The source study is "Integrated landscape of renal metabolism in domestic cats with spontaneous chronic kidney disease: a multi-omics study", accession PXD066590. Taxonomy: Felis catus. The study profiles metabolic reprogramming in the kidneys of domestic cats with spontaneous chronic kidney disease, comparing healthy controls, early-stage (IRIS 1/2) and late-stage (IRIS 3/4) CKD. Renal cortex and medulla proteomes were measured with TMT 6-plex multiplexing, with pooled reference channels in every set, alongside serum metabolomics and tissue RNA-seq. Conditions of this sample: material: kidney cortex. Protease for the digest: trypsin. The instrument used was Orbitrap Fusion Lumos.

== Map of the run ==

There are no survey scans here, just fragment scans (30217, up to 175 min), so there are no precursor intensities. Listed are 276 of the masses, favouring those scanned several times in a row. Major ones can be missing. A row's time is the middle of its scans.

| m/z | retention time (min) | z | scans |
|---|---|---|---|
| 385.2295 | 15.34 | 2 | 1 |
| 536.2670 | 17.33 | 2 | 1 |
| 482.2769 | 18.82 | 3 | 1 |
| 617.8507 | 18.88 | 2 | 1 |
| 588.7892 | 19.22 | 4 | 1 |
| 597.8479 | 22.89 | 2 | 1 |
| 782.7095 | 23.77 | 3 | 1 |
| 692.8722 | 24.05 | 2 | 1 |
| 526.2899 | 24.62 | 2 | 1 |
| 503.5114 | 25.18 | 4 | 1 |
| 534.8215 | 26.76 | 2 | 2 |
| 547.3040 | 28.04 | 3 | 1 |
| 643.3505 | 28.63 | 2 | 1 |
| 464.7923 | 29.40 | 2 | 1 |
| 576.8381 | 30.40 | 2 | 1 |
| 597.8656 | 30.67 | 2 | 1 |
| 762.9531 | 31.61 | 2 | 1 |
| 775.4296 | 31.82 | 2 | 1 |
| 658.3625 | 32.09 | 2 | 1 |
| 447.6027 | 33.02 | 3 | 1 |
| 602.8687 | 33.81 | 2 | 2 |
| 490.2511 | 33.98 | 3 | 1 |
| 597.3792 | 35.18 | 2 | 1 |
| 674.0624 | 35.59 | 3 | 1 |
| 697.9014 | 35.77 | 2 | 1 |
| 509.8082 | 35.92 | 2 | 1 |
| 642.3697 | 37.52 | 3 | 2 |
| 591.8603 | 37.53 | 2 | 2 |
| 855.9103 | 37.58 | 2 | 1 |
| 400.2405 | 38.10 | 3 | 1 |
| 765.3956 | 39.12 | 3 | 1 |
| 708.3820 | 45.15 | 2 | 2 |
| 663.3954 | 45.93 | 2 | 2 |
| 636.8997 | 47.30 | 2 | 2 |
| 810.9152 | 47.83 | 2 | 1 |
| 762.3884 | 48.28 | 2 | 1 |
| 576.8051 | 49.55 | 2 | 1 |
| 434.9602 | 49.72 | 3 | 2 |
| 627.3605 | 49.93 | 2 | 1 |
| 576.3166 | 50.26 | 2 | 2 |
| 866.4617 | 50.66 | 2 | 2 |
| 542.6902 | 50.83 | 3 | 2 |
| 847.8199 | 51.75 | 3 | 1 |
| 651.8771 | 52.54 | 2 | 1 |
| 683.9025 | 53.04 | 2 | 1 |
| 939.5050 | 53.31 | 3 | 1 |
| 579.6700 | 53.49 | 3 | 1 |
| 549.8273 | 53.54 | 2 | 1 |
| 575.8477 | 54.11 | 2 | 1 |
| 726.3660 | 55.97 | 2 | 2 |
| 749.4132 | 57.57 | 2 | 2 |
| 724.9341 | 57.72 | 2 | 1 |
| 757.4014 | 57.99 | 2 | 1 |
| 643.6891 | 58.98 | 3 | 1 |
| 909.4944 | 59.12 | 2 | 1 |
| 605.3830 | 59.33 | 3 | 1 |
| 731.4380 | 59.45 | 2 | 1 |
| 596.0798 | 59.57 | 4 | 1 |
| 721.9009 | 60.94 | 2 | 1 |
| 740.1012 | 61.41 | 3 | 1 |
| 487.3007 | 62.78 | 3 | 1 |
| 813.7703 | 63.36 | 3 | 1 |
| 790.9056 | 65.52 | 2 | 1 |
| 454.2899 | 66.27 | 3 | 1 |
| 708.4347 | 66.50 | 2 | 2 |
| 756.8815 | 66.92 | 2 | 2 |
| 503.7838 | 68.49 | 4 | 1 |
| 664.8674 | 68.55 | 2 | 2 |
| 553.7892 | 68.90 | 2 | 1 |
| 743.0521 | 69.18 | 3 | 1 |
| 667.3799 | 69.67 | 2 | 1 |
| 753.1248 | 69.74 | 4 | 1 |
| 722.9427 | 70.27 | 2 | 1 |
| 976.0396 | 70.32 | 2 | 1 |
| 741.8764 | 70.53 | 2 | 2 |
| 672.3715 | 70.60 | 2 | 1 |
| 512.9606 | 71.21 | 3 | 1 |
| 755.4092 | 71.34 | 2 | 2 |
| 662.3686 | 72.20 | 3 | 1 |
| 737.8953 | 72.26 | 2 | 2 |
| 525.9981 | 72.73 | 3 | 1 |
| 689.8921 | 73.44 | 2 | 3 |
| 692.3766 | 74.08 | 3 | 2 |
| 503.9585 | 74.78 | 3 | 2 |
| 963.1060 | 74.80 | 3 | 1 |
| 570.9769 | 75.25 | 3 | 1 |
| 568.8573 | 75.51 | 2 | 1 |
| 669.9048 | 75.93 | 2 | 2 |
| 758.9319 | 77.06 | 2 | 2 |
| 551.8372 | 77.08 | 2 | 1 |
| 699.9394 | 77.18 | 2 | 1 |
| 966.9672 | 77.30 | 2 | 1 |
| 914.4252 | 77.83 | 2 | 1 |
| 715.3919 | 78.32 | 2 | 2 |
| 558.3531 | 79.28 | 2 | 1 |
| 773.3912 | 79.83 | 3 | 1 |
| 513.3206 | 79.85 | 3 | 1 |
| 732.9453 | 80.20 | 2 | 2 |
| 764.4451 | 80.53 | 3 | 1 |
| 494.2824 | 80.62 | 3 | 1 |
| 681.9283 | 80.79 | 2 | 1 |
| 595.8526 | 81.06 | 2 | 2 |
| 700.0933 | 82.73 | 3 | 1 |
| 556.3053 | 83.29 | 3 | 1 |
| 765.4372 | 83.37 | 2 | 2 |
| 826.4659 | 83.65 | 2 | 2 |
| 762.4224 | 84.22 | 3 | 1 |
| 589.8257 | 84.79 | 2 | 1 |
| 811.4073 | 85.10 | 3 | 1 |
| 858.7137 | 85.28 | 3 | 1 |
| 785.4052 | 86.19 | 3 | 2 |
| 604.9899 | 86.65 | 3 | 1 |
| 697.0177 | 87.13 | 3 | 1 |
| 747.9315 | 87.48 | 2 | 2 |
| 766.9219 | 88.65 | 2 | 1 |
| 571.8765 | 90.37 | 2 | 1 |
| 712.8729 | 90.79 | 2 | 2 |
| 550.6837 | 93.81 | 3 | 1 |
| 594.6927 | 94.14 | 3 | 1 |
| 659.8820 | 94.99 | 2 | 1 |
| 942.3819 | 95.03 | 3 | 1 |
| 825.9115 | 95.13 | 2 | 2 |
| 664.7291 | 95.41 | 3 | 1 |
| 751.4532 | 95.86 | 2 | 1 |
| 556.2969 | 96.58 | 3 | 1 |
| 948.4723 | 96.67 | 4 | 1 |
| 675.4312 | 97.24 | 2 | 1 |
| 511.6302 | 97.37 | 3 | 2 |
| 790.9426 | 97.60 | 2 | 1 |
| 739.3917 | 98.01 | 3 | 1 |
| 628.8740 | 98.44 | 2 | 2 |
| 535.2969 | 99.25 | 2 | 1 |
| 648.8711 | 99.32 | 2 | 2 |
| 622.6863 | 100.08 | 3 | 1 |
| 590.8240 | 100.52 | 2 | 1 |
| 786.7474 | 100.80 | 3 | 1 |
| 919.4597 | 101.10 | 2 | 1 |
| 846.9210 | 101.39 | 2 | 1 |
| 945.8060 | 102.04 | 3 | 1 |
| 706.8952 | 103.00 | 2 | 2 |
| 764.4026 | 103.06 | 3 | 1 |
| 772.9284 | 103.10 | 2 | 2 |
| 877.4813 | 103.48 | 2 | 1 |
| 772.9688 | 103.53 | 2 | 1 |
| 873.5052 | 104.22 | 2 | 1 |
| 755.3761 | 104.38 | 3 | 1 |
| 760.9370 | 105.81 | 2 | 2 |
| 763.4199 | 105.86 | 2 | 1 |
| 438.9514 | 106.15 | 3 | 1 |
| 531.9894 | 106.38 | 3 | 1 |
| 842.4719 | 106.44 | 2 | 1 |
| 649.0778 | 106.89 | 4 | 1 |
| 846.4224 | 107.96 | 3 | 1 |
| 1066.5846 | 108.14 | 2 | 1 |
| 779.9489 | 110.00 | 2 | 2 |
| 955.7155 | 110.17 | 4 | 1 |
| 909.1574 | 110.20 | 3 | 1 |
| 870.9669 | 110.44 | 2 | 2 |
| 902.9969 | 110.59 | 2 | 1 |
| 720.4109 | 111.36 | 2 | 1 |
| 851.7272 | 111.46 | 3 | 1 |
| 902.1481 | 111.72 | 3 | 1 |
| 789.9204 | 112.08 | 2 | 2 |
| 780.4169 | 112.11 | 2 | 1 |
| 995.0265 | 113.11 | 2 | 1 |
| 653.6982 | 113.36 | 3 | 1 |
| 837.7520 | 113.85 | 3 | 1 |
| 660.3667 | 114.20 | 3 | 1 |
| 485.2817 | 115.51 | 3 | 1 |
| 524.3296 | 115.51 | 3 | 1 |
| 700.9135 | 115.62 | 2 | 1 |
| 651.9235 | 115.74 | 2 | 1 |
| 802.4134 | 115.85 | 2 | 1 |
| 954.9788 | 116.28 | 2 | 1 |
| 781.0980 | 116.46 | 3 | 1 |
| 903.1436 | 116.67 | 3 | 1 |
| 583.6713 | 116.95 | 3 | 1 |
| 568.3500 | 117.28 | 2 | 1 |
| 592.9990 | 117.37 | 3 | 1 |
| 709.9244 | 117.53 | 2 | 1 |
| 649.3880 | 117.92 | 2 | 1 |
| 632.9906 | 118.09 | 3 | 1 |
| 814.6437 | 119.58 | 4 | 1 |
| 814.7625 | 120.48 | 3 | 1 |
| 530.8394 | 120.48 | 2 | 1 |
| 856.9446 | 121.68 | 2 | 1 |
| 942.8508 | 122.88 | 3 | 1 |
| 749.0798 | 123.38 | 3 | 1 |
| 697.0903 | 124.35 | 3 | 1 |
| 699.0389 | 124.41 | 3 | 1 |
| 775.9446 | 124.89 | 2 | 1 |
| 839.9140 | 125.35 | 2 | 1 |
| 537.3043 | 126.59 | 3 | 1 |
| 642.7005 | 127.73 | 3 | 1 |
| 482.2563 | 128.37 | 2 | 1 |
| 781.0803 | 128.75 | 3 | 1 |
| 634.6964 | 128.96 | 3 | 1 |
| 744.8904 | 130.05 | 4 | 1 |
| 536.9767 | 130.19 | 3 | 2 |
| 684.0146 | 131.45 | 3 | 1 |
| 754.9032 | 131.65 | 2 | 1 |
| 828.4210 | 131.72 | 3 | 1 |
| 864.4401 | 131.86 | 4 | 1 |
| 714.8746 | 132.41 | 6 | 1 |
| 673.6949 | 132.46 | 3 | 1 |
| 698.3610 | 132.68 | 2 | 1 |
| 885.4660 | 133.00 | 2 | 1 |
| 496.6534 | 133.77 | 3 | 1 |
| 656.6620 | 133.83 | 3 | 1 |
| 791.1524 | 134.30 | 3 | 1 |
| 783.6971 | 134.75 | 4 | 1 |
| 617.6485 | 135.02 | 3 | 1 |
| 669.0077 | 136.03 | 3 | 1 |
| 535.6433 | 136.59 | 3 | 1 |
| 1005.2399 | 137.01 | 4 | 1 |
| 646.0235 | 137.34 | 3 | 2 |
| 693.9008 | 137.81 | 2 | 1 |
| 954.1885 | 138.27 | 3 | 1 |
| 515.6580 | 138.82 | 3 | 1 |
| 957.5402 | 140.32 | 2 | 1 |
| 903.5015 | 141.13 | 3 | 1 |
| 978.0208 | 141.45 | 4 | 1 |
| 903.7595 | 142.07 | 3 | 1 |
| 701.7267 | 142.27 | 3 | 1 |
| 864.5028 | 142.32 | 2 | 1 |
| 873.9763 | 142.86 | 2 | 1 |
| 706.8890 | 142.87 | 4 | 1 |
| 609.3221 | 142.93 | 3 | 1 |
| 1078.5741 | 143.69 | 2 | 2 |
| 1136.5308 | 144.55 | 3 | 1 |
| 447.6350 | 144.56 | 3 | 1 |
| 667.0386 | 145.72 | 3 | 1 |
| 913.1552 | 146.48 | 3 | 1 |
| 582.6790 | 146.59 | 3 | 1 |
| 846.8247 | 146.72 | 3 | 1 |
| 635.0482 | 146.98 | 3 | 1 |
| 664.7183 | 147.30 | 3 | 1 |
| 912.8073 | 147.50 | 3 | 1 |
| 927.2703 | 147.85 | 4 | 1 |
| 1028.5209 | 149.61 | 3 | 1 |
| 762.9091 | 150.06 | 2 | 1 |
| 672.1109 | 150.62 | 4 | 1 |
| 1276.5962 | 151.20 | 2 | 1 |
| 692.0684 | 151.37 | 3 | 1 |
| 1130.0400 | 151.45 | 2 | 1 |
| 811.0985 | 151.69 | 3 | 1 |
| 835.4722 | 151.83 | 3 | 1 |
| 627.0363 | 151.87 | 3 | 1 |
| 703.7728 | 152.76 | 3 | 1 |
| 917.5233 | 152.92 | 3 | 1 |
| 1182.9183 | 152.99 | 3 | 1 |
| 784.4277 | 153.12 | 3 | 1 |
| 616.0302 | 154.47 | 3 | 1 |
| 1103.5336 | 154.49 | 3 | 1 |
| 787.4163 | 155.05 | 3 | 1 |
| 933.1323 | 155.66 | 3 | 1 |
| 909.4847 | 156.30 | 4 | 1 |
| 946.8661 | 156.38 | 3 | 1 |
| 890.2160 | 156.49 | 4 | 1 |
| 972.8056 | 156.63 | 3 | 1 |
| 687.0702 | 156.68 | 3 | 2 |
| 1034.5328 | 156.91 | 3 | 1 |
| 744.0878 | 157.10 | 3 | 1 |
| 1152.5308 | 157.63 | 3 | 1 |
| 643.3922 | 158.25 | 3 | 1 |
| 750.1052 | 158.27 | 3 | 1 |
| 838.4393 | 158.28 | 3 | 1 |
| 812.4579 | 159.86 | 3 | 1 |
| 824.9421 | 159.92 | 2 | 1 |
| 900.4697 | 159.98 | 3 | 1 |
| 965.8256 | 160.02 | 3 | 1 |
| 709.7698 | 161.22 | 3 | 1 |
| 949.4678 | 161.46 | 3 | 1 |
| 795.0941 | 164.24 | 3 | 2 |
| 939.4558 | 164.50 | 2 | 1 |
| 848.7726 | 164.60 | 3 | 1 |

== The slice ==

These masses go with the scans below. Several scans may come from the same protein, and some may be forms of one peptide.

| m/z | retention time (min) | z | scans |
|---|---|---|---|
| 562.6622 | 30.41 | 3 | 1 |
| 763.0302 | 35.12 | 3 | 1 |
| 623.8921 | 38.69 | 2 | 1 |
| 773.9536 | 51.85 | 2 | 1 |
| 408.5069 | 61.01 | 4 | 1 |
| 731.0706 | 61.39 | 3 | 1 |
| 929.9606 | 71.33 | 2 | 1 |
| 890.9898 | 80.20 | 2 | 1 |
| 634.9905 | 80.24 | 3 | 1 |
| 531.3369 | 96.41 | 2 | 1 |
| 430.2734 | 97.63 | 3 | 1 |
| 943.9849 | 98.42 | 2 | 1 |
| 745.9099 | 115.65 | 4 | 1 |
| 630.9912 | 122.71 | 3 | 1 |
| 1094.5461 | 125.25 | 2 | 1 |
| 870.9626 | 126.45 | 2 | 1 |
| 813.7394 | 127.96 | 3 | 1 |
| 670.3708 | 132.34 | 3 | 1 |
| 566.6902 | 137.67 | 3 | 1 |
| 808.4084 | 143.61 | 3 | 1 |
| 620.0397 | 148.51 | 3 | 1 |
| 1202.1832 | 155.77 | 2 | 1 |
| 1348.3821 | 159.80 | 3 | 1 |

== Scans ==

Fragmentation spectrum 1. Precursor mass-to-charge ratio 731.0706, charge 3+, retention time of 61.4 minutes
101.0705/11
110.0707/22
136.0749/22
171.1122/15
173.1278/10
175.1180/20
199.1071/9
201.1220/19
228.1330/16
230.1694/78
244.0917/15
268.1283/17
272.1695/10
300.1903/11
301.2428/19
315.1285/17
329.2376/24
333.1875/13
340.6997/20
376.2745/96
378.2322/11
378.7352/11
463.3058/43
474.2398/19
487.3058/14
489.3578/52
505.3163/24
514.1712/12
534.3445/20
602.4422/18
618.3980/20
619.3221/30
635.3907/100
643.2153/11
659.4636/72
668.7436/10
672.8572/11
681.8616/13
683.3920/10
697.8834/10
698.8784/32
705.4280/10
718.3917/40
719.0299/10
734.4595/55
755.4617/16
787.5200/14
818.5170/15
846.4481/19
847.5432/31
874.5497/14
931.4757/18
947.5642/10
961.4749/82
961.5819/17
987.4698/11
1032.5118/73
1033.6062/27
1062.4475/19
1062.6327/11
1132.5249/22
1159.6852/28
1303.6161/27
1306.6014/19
Annotated peaks: 376.2745 [y1], 489.3578 [y2], 602.4422 [y3], 659.4636 [y4], 787.5200 [y5], 874.5497 [y6], 961.5819 [y7], 1062.6327 [y8], 1159.6852 [y9], 619.3221 [b4], 718.3917 [b5], 846.4481 [b6], 961.4749 [b7], 1032.5118 [b8], 315.1285 [internal QDA], 101.0705 [Imm-Q], 230.1694 [tag ion]
Proposed peptide: (tmt)-QSSSVQDAPTSSQGLLK(tmt) - 99%
Protein: TBC1 domain family member 9B (TBC1D9B, A0ABI7ZFV4)

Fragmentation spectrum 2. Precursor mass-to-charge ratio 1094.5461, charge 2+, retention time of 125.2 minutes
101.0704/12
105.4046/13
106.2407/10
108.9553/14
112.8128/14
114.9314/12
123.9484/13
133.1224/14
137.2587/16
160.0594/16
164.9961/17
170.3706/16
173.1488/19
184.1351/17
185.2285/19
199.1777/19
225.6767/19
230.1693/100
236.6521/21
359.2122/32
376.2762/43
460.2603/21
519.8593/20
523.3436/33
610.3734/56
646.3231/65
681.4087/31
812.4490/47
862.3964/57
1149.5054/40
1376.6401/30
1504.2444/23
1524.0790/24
Annotated peaks: 376.2762 [y1], 523.3436 [y2], 610.3734 [y3], 681.4087 [y4], 812.4490 [y5], 359.2122 [b1], 460.2603 [b2], 646.3231 [b4], 862.3964 [b6], 1149.5054 [b9], 1376.6401 [b11], 101.0704 [Imm-Q], 230.1693 [tag ion]
Proposed peptide: (tmt)-ETADTDTADQVMASFK(tmt) - 99%
Protein: Actinin alpha 1 (ACTN1, A0ABI8ADT8)

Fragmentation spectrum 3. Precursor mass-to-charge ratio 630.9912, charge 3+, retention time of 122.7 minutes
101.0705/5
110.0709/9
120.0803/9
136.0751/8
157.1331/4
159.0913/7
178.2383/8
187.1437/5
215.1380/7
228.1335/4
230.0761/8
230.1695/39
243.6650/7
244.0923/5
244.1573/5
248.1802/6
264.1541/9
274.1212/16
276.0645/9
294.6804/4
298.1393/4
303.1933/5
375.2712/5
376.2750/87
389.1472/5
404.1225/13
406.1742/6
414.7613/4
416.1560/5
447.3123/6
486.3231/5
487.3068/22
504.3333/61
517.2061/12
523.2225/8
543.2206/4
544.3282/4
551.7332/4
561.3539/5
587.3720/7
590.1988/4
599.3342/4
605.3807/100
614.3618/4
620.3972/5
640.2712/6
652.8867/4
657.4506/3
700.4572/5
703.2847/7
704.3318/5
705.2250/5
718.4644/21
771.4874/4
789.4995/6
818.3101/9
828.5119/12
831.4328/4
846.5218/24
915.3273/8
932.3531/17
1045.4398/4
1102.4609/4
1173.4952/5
Annotated peaks: 376.2750 [y1], 504.3333 [y2], 605.3807 [y3], 303.1933 [y3^2+], 718.4644 [y4], 789.4995 [y5], 846.5218 [y6], 274.1212 [b2], 389.1472 [b3], 517.2061 [b4], 703.2847 [b5], 818.3101 [b6], 932.3531 [b7], 1045.4398 [b8], 1102.4609 [b9], 1173.4952 [b10], 486.3231 [y2-H2O], 487.3068 [y2-NH3], 244.1573 [y2-NH3^2+], 587.3720 [y3-H2O], 294.6804 [y3-NH3^2+], 700.4572 [y4-H2O], 771.4874 [y5-H2O], 828.5119 [y6-H2O], 414.7613 [y6-H2O^2+], 915.3273 [b7-NH3], 187.1437 [internal LT-CO], 215.1380 [internal LT], 228.1335 [internal NL], 230.0761 [internal DN], 244.0923 [internal DQ], 276.0645 [internal C(cam)D], 404.1225 [internal C(cam)DQ], 416.1560 [internal WDN], 590.1988 [internal C(cam)DQW], 101.0705 [Imm-Q], 159.0913 [Imm-W], 230.1695 [tag ion]
Proposed peptide: IC(cam)DQWDNLGALTQK(tmt) - 99%
Protein: Actinin alpha 1 (ACTN1, A0ABI8ADT8)

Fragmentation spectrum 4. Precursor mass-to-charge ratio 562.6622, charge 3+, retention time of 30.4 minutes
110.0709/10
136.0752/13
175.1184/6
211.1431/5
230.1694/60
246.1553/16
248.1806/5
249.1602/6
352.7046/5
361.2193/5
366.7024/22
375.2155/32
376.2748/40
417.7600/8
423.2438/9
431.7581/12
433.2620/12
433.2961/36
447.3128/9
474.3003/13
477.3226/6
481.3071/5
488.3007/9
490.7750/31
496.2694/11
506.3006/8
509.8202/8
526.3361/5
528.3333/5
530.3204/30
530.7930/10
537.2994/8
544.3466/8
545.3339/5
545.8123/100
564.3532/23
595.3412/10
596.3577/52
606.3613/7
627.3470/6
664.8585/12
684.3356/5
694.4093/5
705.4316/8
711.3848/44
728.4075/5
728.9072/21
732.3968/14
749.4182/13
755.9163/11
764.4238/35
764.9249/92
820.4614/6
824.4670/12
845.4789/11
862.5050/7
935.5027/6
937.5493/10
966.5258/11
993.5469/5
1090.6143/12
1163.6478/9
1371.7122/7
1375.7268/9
Annotated peaks: 376.2748 [y1], 433.2961 [y2], 596.3577 [y3], 711.3848 [y4], 824.4670 [y5], 937.5493 [y6], 1163.6478 [y8], 749.4182 [b4], 375.2155 [b4^2+], 862.5050 [b5], 431.7581 [b5^2+], 488.3007 [b6^2+], 1090.6143 [b7], 545.8123 [b7^2+], 627.3470 [b8^2+], 506.3006 [b2-NH3], 732.3968 [b4-NH3], 366.7024 [b4-NH3^2+], 845.4789 [b5-NH3], 423.2438 [b5-NH3^2+], 537.2994 [b7-NH3^2+], 110.0709 [Imm-H], 136.0752 [Imm-Y], 230.1694 [tag ion]
Proposed peptide: (tmt)-HRPELIDYGK(tmt) - 99%
Protein: Actinin alpha 1 (ACTN1, A0ABI8ADT8)

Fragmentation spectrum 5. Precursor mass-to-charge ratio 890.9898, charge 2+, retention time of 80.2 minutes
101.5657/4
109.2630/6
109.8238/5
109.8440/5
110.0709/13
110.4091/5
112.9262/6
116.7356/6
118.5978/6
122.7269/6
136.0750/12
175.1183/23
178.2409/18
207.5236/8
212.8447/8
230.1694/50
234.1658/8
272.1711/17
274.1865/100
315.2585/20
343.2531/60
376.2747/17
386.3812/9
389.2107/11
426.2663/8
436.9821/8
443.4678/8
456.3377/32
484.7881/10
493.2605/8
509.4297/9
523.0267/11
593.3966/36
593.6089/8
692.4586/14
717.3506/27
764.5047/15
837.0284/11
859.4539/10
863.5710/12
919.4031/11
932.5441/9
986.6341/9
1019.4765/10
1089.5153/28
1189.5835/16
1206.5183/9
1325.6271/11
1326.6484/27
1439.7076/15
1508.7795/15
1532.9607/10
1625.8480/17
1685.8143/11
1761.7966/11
Annotated peaks: 175.1183 [y1], 274.1865 [y2], 389.2107 [y3], 717.3506 [y6], 919.4031 [y8], 1089.5153 [y10], 1325.6271 [y12], 343.2531 [b1], 456.3377 [b2], 593.3966 [b3], 692.4586 [b4], 315.2585 [a1], 110.0709 [Imm-H], 230.1694 [tag ion]
Proposed peptide: (tmt)-LLHVAVSDVNDDVR - 99%
Protein: 26S proteasome non-ATPase regulatory subunit 1 (PSMD1, A0ABI7YI52)

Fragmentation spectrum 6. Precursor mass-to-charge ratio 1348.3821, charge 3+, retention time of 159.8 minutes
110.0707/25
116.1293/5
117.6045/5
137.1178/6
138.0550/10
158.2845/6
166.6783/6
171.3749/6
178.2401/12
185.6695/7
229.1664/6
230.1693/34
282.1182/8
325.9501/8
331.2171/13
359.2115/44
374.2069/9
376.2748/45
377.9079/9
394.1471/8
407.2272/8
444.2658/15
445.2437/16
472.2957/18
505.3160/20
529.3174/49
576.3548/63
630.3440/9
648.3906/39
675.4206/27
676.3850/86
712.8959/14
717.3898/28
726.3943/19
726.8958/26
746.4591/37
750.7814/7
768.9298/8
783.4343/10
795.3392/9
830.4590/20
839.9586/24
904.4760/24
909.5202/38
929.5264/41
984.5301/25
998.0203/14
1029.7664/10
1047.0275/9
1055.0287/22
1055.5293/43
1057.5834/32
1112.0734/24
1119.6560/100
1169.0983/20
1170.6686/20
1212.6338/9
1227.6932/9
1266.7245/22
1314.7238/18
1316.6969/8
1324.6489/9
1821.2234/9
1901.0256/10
Annotated peaks: 376.2748 [y1], 505.3160 [y2], 576.3548 [y3], 675.4206 [y4], 746.4591 [y5], 909.5202 [y6], 1119.6560 [y8], 1266.7245 [y9], 359.2115 [b1], 472.2957 [b2], 529.3174 [b3], 676.3850 [b4], 830.4590 [b6], 929.5264 [b7], 1057.5834 [b8], 1170.6686 [b9], 1227.6932 [b10], 1314.7238 [b11], 726.3943 [b12^2+], 839.9586 [b14^2+], 904.4760 [b15^2+], 1055.0287 [b17^2+], 717.3898 [b12-H2O^2+], 331.2171 [a1], 648.3906 [a4], 282.1182 [internal GSH], 374.2069 [internal PIY], 445.2437 [internal PIYA], 110.0707 [Imm-H], 230.1693 [tag ion], 726.8958 [b12^2+ iso1], 1055.5293 [b17^2+ iso1]
Proposed peptide: (tmt)-ELGFPGVQIGSHINEWDLNAQELFPIYAVAEK(tmt) - 99%
Protein: 2-amino-3-carboxymuconate-6-semialdehyde decarboxylase (ACMSD, A0ABI7Y5Y0)

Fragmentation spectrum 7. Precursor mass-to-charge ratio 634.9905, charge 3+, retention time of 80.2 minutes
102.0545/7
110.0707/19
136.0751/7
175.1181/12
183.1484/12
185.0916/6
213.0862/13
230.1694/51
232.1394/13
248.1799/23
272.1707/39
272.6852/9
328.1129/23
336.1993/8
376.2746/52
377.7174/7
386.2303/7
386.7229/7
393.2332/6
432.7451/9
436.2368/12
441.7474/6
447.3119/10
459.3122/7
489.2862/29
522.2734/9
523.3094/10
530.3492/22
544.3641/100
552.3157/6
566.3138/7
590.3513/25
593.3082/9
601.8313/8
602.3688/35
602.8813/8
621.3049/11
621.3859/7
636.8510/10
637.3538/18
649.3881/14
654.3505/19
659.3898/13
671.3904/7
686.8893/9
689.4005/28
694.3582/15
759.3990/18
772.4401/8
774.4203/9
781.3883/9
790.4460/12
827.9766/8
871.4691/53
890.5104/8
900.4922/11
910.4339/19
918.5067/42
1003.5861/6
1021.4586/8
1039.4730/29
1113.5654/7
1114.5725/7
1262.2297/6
Annotated peaks: 376.2746 [y1], 523.3094 [y2], 654.3505 [y3], 432.7451 [y5^2+], 393.2332 [b1], 522.2734 [b2], 593.3082 [b3], 694.3582 [b4], 781.3883 [b5], 910.4339 [b6], 1039.4730 [b7], 459.3122 [y2-CH4SO], 590.3513 [y3-CH4SO], 1021.4586 [b7-H2O], 102.0545 [Imm-E], 136.0751 [Imm-Y], 230.1694 [tag ion]
Proposed peptide: (tmt)-YEATSEEPIMM(ox)K(tmt) - 95%
Protein: N-acetyltaurine hydrolase (PTER, A0ABI7YS32)
Apparently also in the isolation window: (tmt)-ATSISTQLPDDPAK(tmt) (3+), giving 447.3119 [y2], 489.2862 [b3], 544.3641 [y3], 602.3688 [b4], 659.3898 [y4], 689.4005 [b5], 774.4203 [y5], 790.4460 [b6], 871.4691 [y6], 918.5067 [b7]

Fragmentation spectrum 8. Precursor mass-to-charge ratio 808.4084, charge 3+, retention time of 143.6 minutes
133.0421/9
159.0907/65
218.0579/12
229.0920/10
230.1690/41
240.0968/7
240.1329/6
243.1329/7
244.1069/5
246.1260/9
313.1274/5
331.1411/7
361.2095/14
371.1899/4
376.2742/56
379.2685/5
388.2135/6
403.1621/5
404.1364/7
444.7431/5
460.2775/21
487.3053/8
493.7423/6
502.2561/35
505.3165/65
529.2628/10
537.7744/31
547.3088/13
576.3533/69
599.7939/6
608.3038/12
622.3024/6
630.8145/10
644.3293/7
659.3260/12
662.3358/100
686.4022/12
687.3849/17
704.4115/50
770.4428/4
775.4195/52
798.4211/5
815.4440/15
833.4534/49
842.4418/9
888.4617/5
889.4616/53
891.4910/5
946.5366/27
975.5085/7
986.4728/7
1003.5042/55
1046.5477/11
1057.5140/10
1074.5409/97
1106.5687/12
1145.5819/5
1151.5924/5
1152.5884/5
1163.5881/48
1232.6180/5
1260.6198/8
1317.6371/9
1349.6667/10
Annotated peaks: 376.2742 [y1], 505.3165 [y2], 576.3533 [y3], 704.4115 [y4], 833.4534 [y5], 946.5366 [y6], 1106.5687 [y7], 1163.5881 [y8], 1349.6667 [y9], 361.2095 [b1], 460.2775 [b2], 547.3088 [b3], 662.3358 [b4], 775.4195 [b5], 889.4616 [b6], 1003.5042 [b7], 1074.5409 [b8], 1260.6198 [b9], 1317.6371 [b10], 487.3053 [y2-H2O], 686.4022 [y4-H2O], 687.3849 [y4-NH3], 815.4440 [y5-H2O], 1145.5819 [y8-H2O], 644.3293 [b4-H2O], 986.4728 [b7-NH3], 1057.5140 [b8-NH3], 975.5085 [a7], 1046.5477 [a8], 1232.6180 [a9], 218.0579 [internal GC(cam)], 229.0920 [internal NN], 243.1329 [internal LE], 244.1069 [internal WG], 331.1411 [internal GC(cam)L], 371.1899 [internal LEQ], 403.1621 [internal C(cam)LE], 404.1364 [internal WGC(cam)], 133.0421 [Imm-C(cam)], 159.0907 [Imm-W], 230.1690 [tag ion]
Proposed peptide: (tmt)-MVSDINNAWGC(cam)LEQAEK(tmt) - 99%
Protein: Actinin alpha 1 (ACTN1, A0ABI8ADT8)

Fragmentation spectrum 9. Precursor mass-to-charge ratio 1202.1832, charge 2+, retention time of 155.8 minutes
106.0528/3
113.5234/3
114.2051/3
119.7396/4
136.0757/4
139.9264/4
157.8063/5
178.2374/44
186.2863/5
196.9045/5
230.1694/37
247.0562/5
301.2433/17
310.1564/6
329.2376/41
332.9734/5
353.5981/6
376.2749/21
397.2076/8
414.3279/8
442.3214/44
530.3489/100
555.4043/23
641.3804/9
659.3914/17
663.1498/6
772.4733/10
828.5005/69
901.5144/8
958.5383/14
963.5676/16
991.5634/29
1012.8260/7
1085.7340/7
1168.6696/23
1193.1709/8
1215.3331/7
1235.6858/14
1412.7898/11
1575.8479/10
Annotated peaks: 376.2749 [y1], 530.3489 [y3], 659.3914 [y4], 772.4733 [y5], 901.5144 [y6], 958.5383 [y7], 1168.6696 [y9], 1412.7898 [y11], 1575.8479 [y12], 329.2376 [b1], 442.3214 [b2], 555.4043 [b3], 828.5005 [b6], 991.5634 [b7], 1235.6858 [b9], 641.3804 [y4-H2O], 301.2433 [a1], 414.3279 [a2], 963.5676 [a7], 1193.1709 [parent-H2O^2+], 397.2076 [internal PLGE], 136.0757 [Imm-Y], 230.1694 [tag ion]
Proposed peptide: (tmt)-VILGTDYPFPLGELEPGK(tmt) - 99%
Protein: 2-amino-3-carboxymuconate-6-semialdehyde decarboxylase (ACMSD, A0ABI7Y5Y0)

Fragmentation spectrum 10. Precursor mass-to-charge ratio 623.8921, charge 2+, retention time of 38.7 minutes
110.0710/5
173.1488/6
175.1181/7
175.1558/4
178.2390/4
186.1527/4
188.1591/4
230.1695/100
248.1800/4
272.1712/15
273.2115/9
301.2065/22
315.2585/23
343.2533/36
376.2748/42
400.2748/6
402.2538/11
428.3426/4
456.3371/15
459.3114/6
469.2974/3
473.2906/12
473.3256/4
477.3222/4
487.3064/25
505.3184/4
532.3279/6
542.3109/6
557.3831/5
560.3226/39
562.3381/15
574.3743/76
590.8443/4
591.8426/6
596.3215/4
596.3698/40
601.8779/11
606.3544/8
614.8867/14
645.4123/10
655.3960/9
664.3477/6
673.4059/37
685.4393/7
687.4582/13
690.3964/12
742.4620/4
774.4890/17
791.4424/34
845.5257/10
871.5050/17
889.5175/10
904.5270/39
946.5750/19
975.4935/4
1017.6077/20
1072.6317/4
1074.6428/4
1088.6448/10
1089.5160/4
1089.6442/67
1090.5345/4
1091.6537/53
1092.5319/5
Annotated peaks: 376.2748 [y1], 505.3184 [y2], 562.3381 [y3], 690.3964 [y4], 791.4424 [y5], 904.5270 [y6], 343.2533 [b1], 456.3371 [b2], 557.3831 [b3], 685.4393 [b4], 742.4620 [b5], 871.5050 [b6], 487.3064 [y2-H2O], 315.2585 [a1], 428.3426 [a2], 614.8867 [parent-H2O^2+], 230.1695 [tag ion]
Proposed peptide: (tmt)-IITQGEK(tmt) - 98%
Protein: cAMP-dependent protein kinase type II-alpha regulatory subunit (PRKAR2A, A0ABI8AAM4)

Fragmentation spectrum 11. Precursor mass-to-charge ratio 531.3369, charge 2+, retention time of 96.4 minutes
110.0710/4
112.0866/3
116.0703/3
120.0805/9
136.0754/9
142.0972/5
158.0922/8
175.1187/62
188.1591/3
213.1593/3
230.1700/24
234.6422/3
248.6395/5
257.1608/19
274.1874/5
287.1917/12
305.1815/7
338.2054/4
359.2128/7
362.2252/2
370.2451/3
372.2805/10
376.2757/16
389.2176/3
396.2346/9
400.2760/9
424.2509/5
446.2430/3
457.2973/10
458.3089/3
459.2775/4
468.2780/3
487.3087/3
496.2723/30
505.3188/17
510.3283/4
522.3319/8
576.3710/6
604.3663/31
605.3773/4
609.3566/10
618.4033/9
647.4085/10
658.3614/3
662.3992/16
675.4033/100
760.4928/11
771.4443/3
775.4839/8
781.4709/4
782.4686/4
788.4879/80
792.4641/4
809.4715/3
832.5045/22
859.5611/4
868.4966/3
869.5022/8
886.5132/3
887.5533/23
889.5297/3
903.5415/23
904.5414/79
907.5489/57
Annotated peaks: 175.1187 [y1], 274.1874 [y2], 458.3089 [y4], 605.3773 [y5], 662.3992 [y6], 775.4839 [y7], 287.1917 [b1], 400.2760 [b2], 457.2973 [b3], 604.3663 [b4], 675.4033 [b5], 788.4879 [b6], 887.5533 [b7], 158.0922 [y1-NH3], 257.1608 [y2-NH3], 370.2451 [y3-NH3], 372.2805 [a2], 576.3710 [a4], 647.4085 [a5], 760.4928 [a6], 859.5611 [a7], 522.3319 [parent-H2O^2+], 213.1593 [internal IV], 389.2176 [internal IGFA], 112.0866 [Imm-R-NH3], 120.0805 [Imm-F], 230.1700 [tag ion]
Proposed peptide: (tmt)-GIGFAIVR - 99%
Protein: Carbonyl reductase 1 (A0ABI8AGE4)

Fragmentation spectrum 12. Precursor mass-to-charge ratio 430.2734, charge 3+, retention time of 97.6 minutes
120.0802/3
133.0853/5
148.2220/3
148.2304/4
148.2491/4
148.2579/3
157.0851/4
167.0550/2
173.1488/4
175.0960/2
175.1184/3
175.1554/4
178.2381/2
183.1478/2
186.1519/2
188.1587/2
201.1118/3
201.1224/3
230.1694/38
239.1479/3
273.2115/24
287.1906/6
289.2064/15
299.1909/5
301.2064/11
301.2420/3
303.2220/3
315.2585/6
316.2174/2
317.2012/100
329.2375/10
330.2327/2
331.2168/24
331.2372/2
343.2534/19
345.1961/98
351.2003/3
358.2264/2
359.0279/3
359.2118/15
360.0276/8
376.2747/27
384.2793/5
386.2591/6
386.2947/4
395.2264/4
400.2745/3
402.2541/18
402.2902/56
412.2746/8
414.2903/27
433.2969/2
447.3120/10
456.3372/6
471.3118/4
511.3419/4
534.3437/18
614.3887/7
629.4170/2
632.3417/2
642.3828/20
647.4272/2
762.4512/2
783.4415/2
Annotated peaks: 376.2747 [y1], 447.3120 [y2], 534.3437 [y3], 647.4272 [y4], 343.2534 [b1], 414.2903 [b2], 511.3419 [b3], 642.3828 [b4], 629.4170 [y4-H2O], 315.2585 [a1], 386.2947 [a2], 614.3887 [a4], 230.1694 [tag ion]
Proposed peptide: (tmt)-LAPMLSAK(tmt) - 99%
Protein: Transaldolase (TALDO1, A0ABI7W701)

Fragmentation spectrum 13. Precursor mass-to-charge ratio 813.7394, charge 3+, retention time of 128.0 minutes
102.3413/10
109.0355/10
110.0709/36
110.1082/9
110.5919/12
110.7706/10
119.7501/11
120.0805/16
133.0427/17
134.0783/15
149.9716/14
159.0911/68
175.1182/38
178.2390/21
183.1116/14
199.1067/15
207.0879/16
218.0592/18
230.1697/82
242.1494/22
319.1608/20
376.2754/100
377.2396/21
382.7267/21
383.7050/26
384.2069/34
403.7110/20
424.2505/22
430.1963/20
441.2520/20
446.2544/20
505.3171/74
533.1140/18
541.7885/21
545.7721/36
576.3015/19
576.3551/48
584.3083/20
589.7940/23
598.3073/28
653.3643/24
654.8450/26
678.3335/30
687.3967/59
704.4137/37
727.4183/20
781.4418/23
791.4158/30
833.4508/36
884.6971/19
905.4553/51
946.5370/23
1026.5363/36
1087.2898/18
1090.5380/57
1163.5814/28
Against scan 8, this peptide measures about 15.99 Da heavier. Shared peaks include scan 8's y1, y2, y3, y4, y5, y6 and y8. Moved by the same mass: that scan's b4 to 678.3335, b5 to 791.4158, b6 to 905.4553, b8 to 1090.5380.
Annotated peaks: 376.2754 [y1], 505.3171 [y2], 576.3551 [y3], 704.4137 [y4], 833.4508 [y5], 946.5370 [y6], 1163.5814 [y8], 678.3335 [b4], 791.4158 [b5], 905.4553 [b6], 1090.5380 [b8], 727.4183 [b5-CH4SO], 1026.5363 [b8-CH4SO], 218.0592 [internal GC(cam)], 133.0427 [Imm-C(cam)], 159.0911 [Imm-W], 230.1697 [tag ion]
Proposed peptide: (tmt)-M(ox)VSDINNAWGC(cam)LEQAEK(tmt) - 99%
Protein: Actinin alpha 1 (ACTN1, A0ABI8ADT8)

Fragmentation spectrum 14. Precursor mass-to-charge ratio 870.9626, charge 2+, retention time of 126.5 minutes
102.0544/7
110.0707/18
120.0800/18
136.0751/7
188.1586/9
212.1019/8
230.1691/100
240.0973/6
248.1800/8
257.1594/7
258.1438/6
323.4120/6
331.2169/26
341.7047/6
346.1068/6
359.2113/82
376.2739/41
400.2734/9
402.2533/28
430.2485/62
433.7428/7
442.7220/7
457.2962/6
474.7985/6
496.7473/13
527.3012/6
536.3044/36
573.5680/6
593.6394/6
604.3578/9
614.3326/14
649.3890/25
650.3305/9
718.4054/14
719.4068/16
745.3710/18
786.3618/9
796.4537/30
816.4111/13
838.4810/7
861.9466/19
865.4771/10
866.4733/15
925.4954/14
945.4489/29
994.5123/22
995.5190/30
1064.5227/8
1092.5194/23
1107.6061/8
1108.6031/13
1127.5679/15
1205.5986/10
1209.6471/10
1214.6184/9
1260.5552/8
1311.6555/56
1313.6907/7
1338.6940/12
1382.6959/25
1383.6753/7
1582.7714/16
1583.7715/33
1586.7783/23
Annotated peaks: 376.2739 [y1], 536.3044 [y2], 649.3890 [y3], 796.4537 [y4], 925.4954 [y5], 1127.5679 [y7], 1214.6184 [y8], 1311.6555 [y9], 1382.6959 [y10], 359.2113 [b1], 430.2485 [b2], 527.3012 [b3], 614.3326 [b4], 745.3710 [b5], 816.4111 [b6], 945.4489 [b7], 1092.5194 [b8], 1205.5986 [b9], 331.2169 [a1], 402.2533 [a2], 1064.5227 [a8], 861.9466 [parent-H2O^2+], 102.0544 [Imm-E], 120.0800 [Imm-F], 230.1691 [tag ion]
Proposed peptide: (tmt)-EAPSMAEFLC(cam)K(tmt) - 90%
Protein: Phospholipid/glycerol acyltransferase domain-containing protein (AGPAT5, A0ABI7VVJ4)

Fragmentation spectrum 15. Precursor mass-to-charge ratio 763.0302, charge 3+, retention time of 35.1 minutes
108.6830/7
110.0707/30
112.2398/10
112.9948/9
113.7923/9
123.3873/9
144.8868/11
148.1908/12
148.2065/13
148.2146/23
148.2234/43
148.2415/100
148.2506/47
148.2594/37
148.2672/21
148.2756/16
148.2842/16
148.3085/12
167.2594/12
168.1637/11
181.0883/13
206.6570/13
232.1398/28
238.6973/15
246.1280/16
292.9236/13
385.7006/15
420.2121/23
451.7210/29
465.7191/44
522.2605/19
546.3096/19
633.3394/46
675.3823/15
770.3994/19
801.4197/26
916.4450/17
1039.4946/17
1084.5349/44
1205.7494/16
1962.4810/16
Annotated peaks: 232.1398 [y2], 801.4197 [y8], 916.4450 [y9], 1084.5349 [y11], 546.3096 [b4], 633.3394 [b5], 770.3994 [b6], 385.7006 [b6^2+], 465.7191 [b7^2+], 522.2605 [b8^2+], 110.0707 [Imm-H]
Proposed peptide: (tmt)-SAGTSHC(cam)LC(cam)PADAALQADGR - 90%
Protein: Thrombomodulin (THBD, A0ABI7VY59)

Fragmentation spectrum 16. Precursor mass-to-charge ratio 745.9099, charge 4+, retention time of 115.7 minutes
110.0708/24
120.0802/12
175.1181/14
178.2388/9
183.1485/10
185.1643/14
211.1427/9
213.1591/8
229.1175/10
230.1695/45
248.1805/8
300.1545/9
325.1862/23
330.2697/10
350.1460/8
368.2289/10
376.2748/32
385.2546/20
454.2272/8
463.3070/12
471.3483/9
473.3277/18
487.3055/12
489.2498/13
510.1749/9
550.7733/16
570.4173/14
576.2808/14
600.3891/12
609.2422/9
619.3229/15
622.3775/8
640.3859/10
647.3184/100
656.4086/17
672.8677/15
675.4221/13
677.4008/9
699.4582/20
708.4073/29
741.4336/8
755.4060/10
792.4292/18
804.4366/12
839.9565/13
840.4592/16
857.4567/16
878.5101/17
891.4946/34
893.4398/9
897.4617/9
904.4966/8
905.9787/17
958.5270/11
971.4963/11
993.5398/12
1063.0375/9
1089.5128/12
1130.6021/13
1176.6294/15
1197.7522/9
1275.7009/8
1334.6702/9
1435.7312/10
Annotated peaks: 175.1181 [y1], 385.2546 [y3], 656.4086 [y6], 958.5270 [y9], 1176.6294 [y11], 1275.7009 [y12], 1435.7312 [y13], 213.1591 [b2], 570.4173 [b3], 699.4582 [b4], 368.2289 [y3-NH3], 185.1643 [a2], 300.1545 [internal VEA], 350.1460 [internal PDH], 510.1749 [internal PDHC(cam)], 600.3891 [internal LK(tmt)E], 609.2422 [internal PDHC(cam)V], 110.0708 [Imm-H], 120.0802 [Imm-F], 230.1695 [tag ion]
Proposed peptide: VLK(tmt)EVEAVVPDHC(cam)VFASNTSALPIR - 90%
Protein: enoyl-CoA hydratase (HADHA, A0ABI7XMS2)

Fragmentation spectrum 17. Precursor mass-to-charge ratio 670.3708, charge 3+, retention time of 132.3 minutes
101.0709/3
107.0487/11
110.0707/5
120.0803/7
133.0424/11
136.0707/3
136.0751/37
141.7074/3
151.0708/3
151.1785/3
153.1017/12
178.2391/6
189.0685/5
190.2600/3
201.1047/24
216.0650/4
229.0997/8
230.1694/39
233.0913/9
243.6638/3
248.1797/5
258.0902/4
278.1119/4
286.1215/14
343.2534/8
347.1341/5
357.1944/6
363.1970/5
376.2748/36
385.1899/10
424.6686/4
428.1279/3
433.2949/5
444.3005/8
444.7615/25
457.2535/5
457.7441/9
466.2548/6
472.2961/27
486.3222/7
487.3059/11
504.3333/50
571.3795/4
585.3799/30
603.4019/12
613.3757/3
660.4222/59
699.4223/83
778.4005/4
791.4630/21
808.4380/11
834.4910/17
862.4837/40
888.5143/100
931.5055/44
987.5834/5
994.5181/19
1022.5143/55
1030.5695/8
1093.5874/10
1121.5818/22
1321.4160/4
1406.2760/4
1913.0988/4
Annotated peaks: 376.2748 [y1], 504.3333 [y2], 603.4019 [y3], 660.4222 [y4], 791.4630 [y5], 888.5143 [y6], 444.7615 [y6^2+], 987.5834 [y7], 343.2534 [b1], 472.2961 [b2], 585.3799 [b3], 699.4223 [b4], 862.4837 [b5], 1022.5143 [b6], 1121.5818 [b7], 486.3222 [y2-H2O], 487.3059 [y2-NH3], 444.3005 [a2], 834.4910 [a5], 994.5181 [a6], 1093.5874 [a7], 189.0685 [internal MG], 201.1047 [internal PM-CO], 229.0997 [internal PM], 278.1119 [internal NY], 286.1215 [internal PMG], 385.1899 [internal VPMG], 101.0709 [Imm-Q], 133.0424 [Imm-C(cam)], 136.0751 [Imm-Y], 230.1694 [tag ion]
Proposed peptide: (tmt)-LELNYC(cam)VPMGVQK(tmt) - 99%
Protein: POTRA domain-containing protein (SAMM50, A0ABI7YF38)

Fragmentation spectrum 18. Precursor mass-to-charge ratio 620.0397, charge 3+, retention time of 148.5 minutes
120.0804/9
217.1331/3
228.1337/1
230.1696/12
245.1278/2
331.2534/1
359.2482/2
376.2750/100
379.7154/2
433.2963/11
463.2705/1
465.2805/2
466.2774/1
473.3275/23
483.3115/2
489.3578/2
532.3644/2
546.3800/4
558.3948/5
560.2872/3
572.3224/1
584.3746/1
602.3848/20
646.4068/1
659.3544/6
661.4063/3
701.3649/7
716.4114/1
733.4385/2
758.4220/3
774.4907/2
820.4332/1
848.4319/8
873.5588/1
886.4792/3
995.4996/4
Annotated peaks: 376.2750 [y1], 489.3578 [y2], 546.3800 [y3], 661.4063 [y4], 774.4907 [y5], 873.5588 [y6], 560.2872 [b3], 659.3544 [b4], 758.4220 [b5], 886.4792 [b6], 359.2482 [y1-NH3], 228.1337 [internal QV], 230.1696 [tag ion]
Proposed peptide: (tmt)-DSQVVQVVLDGLK(tmt) - 99%
Protein: a variant or close relative of Importin subunit alpha (KPNA4, A0ABI7WUW3)

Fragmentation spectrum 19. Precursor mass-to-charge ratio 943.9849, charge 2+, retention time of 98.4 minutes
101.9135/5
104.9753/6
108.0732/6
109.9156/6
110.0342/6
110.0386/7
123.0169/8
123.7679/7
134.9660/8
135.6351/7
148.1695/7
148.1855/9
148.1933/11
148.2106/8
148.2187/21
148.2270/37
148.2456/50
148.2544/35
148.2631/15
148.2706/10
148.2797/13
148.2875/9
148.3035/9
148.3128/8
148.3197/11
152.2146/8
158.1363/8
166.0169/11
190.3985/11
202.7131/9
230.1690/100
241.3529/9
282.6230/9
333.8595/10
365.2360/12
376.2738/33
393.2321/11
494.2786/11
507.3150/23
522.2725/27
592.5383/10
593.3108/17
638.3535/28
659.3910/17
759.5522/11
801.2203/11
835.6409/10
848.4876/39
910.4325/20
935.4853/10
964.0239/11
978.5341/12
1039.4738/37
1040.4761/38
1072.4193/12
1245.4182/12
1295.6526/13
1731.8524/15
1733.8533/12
Relative to scan 7, this peptide measures about 15.99 Da lighter. Shared peaks include that scan's b1, b2, b3, b6, b7 and y1. Shifted by that mass: scan 7's y2 to 507.3150, y3 to 638.3535.
Annotated peaks: 376.2738 [y1], 507.3150 [y2], 638.3535 [y3], 848.4876 [y5], 393.2321 [b1], 522.2725 [b2], 593.3108 [b3], 910.4325 [b6], 1039.4738 [b7], 365.2360 [a1], 494.2786 [a2], 230.1690 [tag ion], 1040.4761 [b7 iso1]
Proposed peptide: (tmt)-YEATSEEPIMMK(tmt) - 99%
Protein: N-acetyltaurine hydrolase (PTER, A0ABI7YS32)

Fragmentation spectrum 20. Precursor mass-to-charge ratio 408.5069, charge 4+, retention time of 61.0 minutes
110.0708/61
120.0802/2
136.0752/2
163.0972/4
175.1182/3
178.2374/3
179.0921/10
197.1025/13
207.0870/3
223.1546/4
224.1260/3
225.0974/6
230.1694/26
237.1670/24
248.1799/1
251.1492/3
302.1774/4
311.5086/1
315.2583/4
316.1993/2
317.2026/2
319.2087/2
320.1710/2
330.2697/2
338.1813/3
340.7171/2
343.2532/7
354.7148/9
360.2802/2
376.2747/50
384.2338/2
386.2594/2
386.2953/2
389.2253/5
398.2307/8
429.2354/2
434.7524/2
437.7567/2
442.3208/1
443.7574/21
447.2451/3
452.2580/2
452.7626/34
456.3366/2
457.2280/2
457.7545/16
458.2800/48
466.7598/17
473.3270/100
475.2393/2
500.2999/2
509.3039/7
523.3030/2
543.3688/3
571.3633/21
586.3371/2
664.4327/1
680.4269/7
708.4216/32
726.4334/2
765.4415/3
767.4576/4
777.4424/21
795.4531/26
Annotated peaks: 376.2747 [y1], 473.3270 [y2], 237.1670 [y2^2+], 343.2532 [b1], 458.2800 [b2], 571.3633 [b3], 708.4216 [b4], 354.7148 [b4^2+], 795.4531 [b5], 398.2307 [b5^2+], 466.7598 [b6^2+], 311.5086 [b6^3+], 523.3030 [b7^2+], 777.4424 [b5-H2O], 389.2253 [b5-H2O^2+], 457.7545 [b6-H2O^2+], 315.2583 [a1], 543.3688 [a3], 680.4269 [a4], 767.4576 [a5], 197.1025 [internal HS-CO], 207.0870 [internal HS-H2O], 223.1546 [internal IH-CO], 225.0974 [internal HS], 251.1492 [internal IH], 320.1710 [internal IHS-H2O], 338.1813 [internal IHS], 475.2393 [internal IHSH], 110.0708 [Imm-H], 230.1694 [tag ion]
Proposed peptide: (tmt)-IDIHSHILPK(tmt) - 99%
Protein: 2-amino-3-carboxymuconate-6-semialdehyde decarboxylase (ACMSD, A0ABI7Y5Y0)

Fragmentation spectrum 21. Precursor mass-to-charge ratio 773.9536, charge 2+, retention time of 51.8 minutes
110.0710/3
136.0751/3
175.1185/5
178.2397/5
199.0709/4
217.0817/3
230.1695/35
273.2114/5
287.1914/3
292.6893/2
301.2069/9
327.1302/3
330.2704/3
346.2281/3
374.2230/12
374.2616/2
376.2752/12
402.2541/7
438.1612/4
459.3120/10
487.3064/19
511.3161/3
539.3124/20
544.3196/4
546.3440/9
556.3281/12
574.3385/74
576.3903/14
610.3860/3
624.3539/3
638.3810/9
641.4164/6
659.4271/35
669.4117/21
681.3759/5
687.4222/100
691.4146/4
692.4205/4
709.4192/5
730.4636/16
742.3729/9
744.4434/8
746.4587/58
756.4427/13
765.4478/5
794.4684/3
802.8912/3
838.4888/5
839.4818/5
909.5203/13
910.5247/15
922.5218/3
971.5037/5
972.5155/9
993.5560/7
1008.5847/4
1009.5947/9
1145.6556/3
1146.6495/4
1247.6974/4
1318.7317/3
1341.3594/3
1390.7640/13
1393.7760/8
Annotated peaks: 376.2752 [y1], 576.3903 [y3], 691.4146 [y4], 838.4888 [y5], 909.5203 [y6], 1008.5847 [y7], 1145.6556 [y8], 301.2069 [b1], 402.2541 [b2], 539.3124 [b3], 638.3810 [b4], 709.4192 [b5], 971.5037 [b7], 273.2114 [a1], 374.2616 [a2], 511.3161 [a3], 610.3860 [a4], 765.4478 [parent-NH3^2+], 110.0710 [Imm-H], 230.1695 [tag ion], 910.5247 [y6 iso1], 1146.6495 [y8 iso1]
Proposed peptide: (tmt)-ATHVAFDSLK(tmt) - 99%
Protein: Phospholipid/glycerol acyltransferase domain-containing protein (AGPAT5, A0ABI7VVJ4)

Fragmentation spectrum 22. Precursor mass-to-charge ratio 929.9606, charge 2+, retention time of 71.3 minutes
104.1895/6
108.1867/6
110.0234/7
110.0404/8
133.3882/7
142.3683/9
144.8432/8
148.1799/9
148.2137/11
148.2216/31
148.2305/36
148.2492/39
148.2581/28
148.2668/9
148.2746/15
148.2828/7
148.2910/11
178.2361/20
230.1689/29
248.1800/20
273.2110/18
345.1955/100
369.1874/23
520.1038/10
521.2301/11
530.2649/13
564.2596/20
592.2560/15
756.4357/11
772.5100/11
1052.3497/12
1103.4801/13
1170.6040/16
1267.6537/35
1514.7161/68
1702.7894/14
Annotated peaks: 530.2649 [y5], 756.4357 [y7], 1170.6040 [y11], 1267.6537 [y12], 1514.7161 [y14], 345.1955 [b1], 592.2560 [b3], 1103.4801 [b8], 369.1874 [y3-NH3], 564.2596 [a3], 230.1689 [tag ion]
Proposed peptide: (tmt)-N(deam)SC(cam)PPTSELLGSPNR - 80%
Protein: Glutathione peroxidase (GPX3, A0ABI7YDU6), if the peptide is right

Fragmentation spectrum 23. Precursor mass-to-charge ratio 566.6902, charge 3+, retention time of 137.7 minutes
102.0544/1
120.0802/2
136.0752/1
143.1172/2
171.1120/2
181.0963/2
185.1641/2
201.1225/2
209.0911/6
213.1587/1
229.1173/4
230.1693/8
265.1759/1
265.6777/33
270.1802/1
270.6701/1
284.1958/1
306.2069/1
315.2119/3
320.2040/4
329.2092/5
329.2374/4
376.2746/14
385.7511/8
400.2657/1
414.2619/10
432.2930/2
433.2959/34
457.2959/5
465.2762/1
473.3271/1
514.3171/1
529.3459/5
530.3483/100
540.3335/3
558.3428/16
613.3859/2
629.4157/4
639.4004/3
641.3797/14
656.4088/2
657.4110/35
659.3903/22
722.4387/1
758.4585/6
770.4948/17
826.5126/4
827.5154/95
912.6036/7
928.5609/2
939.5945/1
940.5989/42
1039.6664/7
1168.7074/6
Annotated peaks: 376.2746 [y1], 433.2959 [y2], 530.3483 [y3], 265.6777 [y3^2+], 659.3903 [y4], 758.4585 [y5], 928.5609 [y7], 329.2374 [b1], 457.2959 [b2], 558.3428 [b3], 657.4110 [b4], 770.4948 [b5], 827.5154 [b6], 940.5989 [b7], 1039.6664 [b8], 1168.7074 [b9], 641.3797 [y4-H2O], 540.3335 [b3-H2O], 639.4004 [b4-H2O], 629.4157 [a4], 912.6036 [a7], 143.1172 [internal LG-CO], 171.1120 [internal LG], 185.1641 [internal VL-CO], 201.1225 [internal TV], 213.1587 [internal VL], 229.1173 [internal VE], 270.1802 [internal VLG], 284.1958 [internal LGL], 102.0544 [Imm-E], 230.1693 [tag ion]
Proposed peptide: (tmt)-VQTVLGLVEPGK(tmt) - 99%
Protein: N-acetyltaurine hydrolase (PTER, A0ABI7YS32)

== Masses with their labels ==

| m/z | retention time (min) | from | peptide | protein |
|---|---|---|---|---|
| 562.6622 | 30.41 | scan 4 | (tmt)-HRPELIDYGK(tmt) | ACTN1 |
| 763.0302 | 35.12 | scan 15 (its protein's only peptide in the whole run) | (tmt)-SAGTSHC(cam)LC(cam)PADAALQADGR | THBD (rests on one peptide) |
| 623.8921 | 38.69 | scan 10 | (tmt)-IITQGEK(tmt) | PRKAR2A |
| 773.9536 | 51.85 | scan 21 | (tmt)-ATHVAFDSLK(tmt) | AGPAT5 |
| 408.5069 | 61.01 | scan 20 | (tmt)-IDIHSHILPK(tmt) | ACMSD |
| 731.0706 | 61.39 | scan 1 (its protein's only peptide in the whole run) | (tmt)-QSSSVQDAPTSSQGLLK(tmt) | TBC1D9B (rests on one peptide) |
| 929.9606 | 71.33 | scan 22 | (tmt)-N(deam)SC(cam)PPTSELLGSPNR (uncertain) | GPX3, if the peptide is right |
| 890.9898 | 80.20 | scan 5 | (tmt)-LLHVAVSDVNDDVR | PSMD1 |
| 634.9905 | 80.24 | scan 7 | (tmt)-YEATSEEPIMM(ox)K(tmt) | PTER |
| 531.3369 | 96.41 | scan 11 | (tmt)-GIGFAIVR | Carbonyl reductase 1 (A0ABI8AGE4) |
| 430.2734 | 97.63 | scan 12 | (tmt)-LAPMLSAK(tmt) | TALDO1 |
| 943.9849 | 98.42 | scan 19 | (tmt)-YEATSEEPIMMK(tmt) | PTER |
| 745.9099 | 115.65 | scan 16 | VLK(tmt)EVEAVVPDHC(cam)VFASNTSALPIR | HADHA |
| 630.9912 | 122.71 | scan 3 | IC(cam)DQWDNLGALTQK(tmt) | ACTN1 |
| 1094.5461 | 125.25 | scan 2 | (tmt)-ETADTDTADQVMASFK(tmt) | ACTN1 |
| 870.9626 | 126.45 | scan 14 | (tmt)-EAPSMAEFLC(cam)K(tmt) | AGPAT5 |
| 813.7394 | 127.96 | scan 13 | (tmt)-M(ox)VSDINNAWGC(cam)LEQAEK(tmt) | ACTN1 |
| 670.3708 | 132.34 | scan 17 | (tmt)-LELNYC(cam)VPMGVQK(tmt) | SAMM50 |
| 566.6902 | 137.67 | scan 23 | (tmt)-VQTVLGLVEPGK(tmt) | PTER |
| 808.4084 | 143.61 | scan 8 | (tmt)-MVSDINNAWGC(cam)LEQAEK(tmt) | ACTN1 |
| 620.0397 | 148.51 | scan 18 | (tmt)-DSQVVQVVLDGLK(tmt) | a variant or close relative of KPNA4 |
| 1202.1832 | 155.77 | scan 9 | (tmt)-VILGTDYPFPLGELEPGK(tmt) | ACMSD |
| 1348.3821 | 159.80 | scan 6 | (tmt)-ELGFPGVQIGSHINEWDLNAQELFPIYAVAEK(tmt) | ACMSD |

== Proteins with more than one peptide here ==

- Scans 2, 3, 4, 8 and 13: 4 peptides of Actinin alpha 1 (ACTN1, A0ABI8ADT8). These scans cover residues 186-195, 369-385, 488-501 and 850-865 of its 923 residues.
- Scans 6, 9 and 20: 3 peptides of 2-amino-3-carboxymuconate-6-semialdehyde decarboxylase (ACMSD, A0ABI7Y5Y0). These scans cover residues 3-12, 135-166 and 286-303 of its 336 residues.
- Scans 7, 19 and 23: 2 peptides of N-acetyltaurine hydrolase (PTER, A0ABI7YS32). These scans cover residues 23-34 and 59-70 of its 364 residues.
- Scans 14 and 21: 2 peptides of Phospholipid/glycerol acyltransferase domain-containing protein (AGPAT5, A0ABI7VVJ4). These scans cover residues 210-219 and 244-254 of its 426 residues.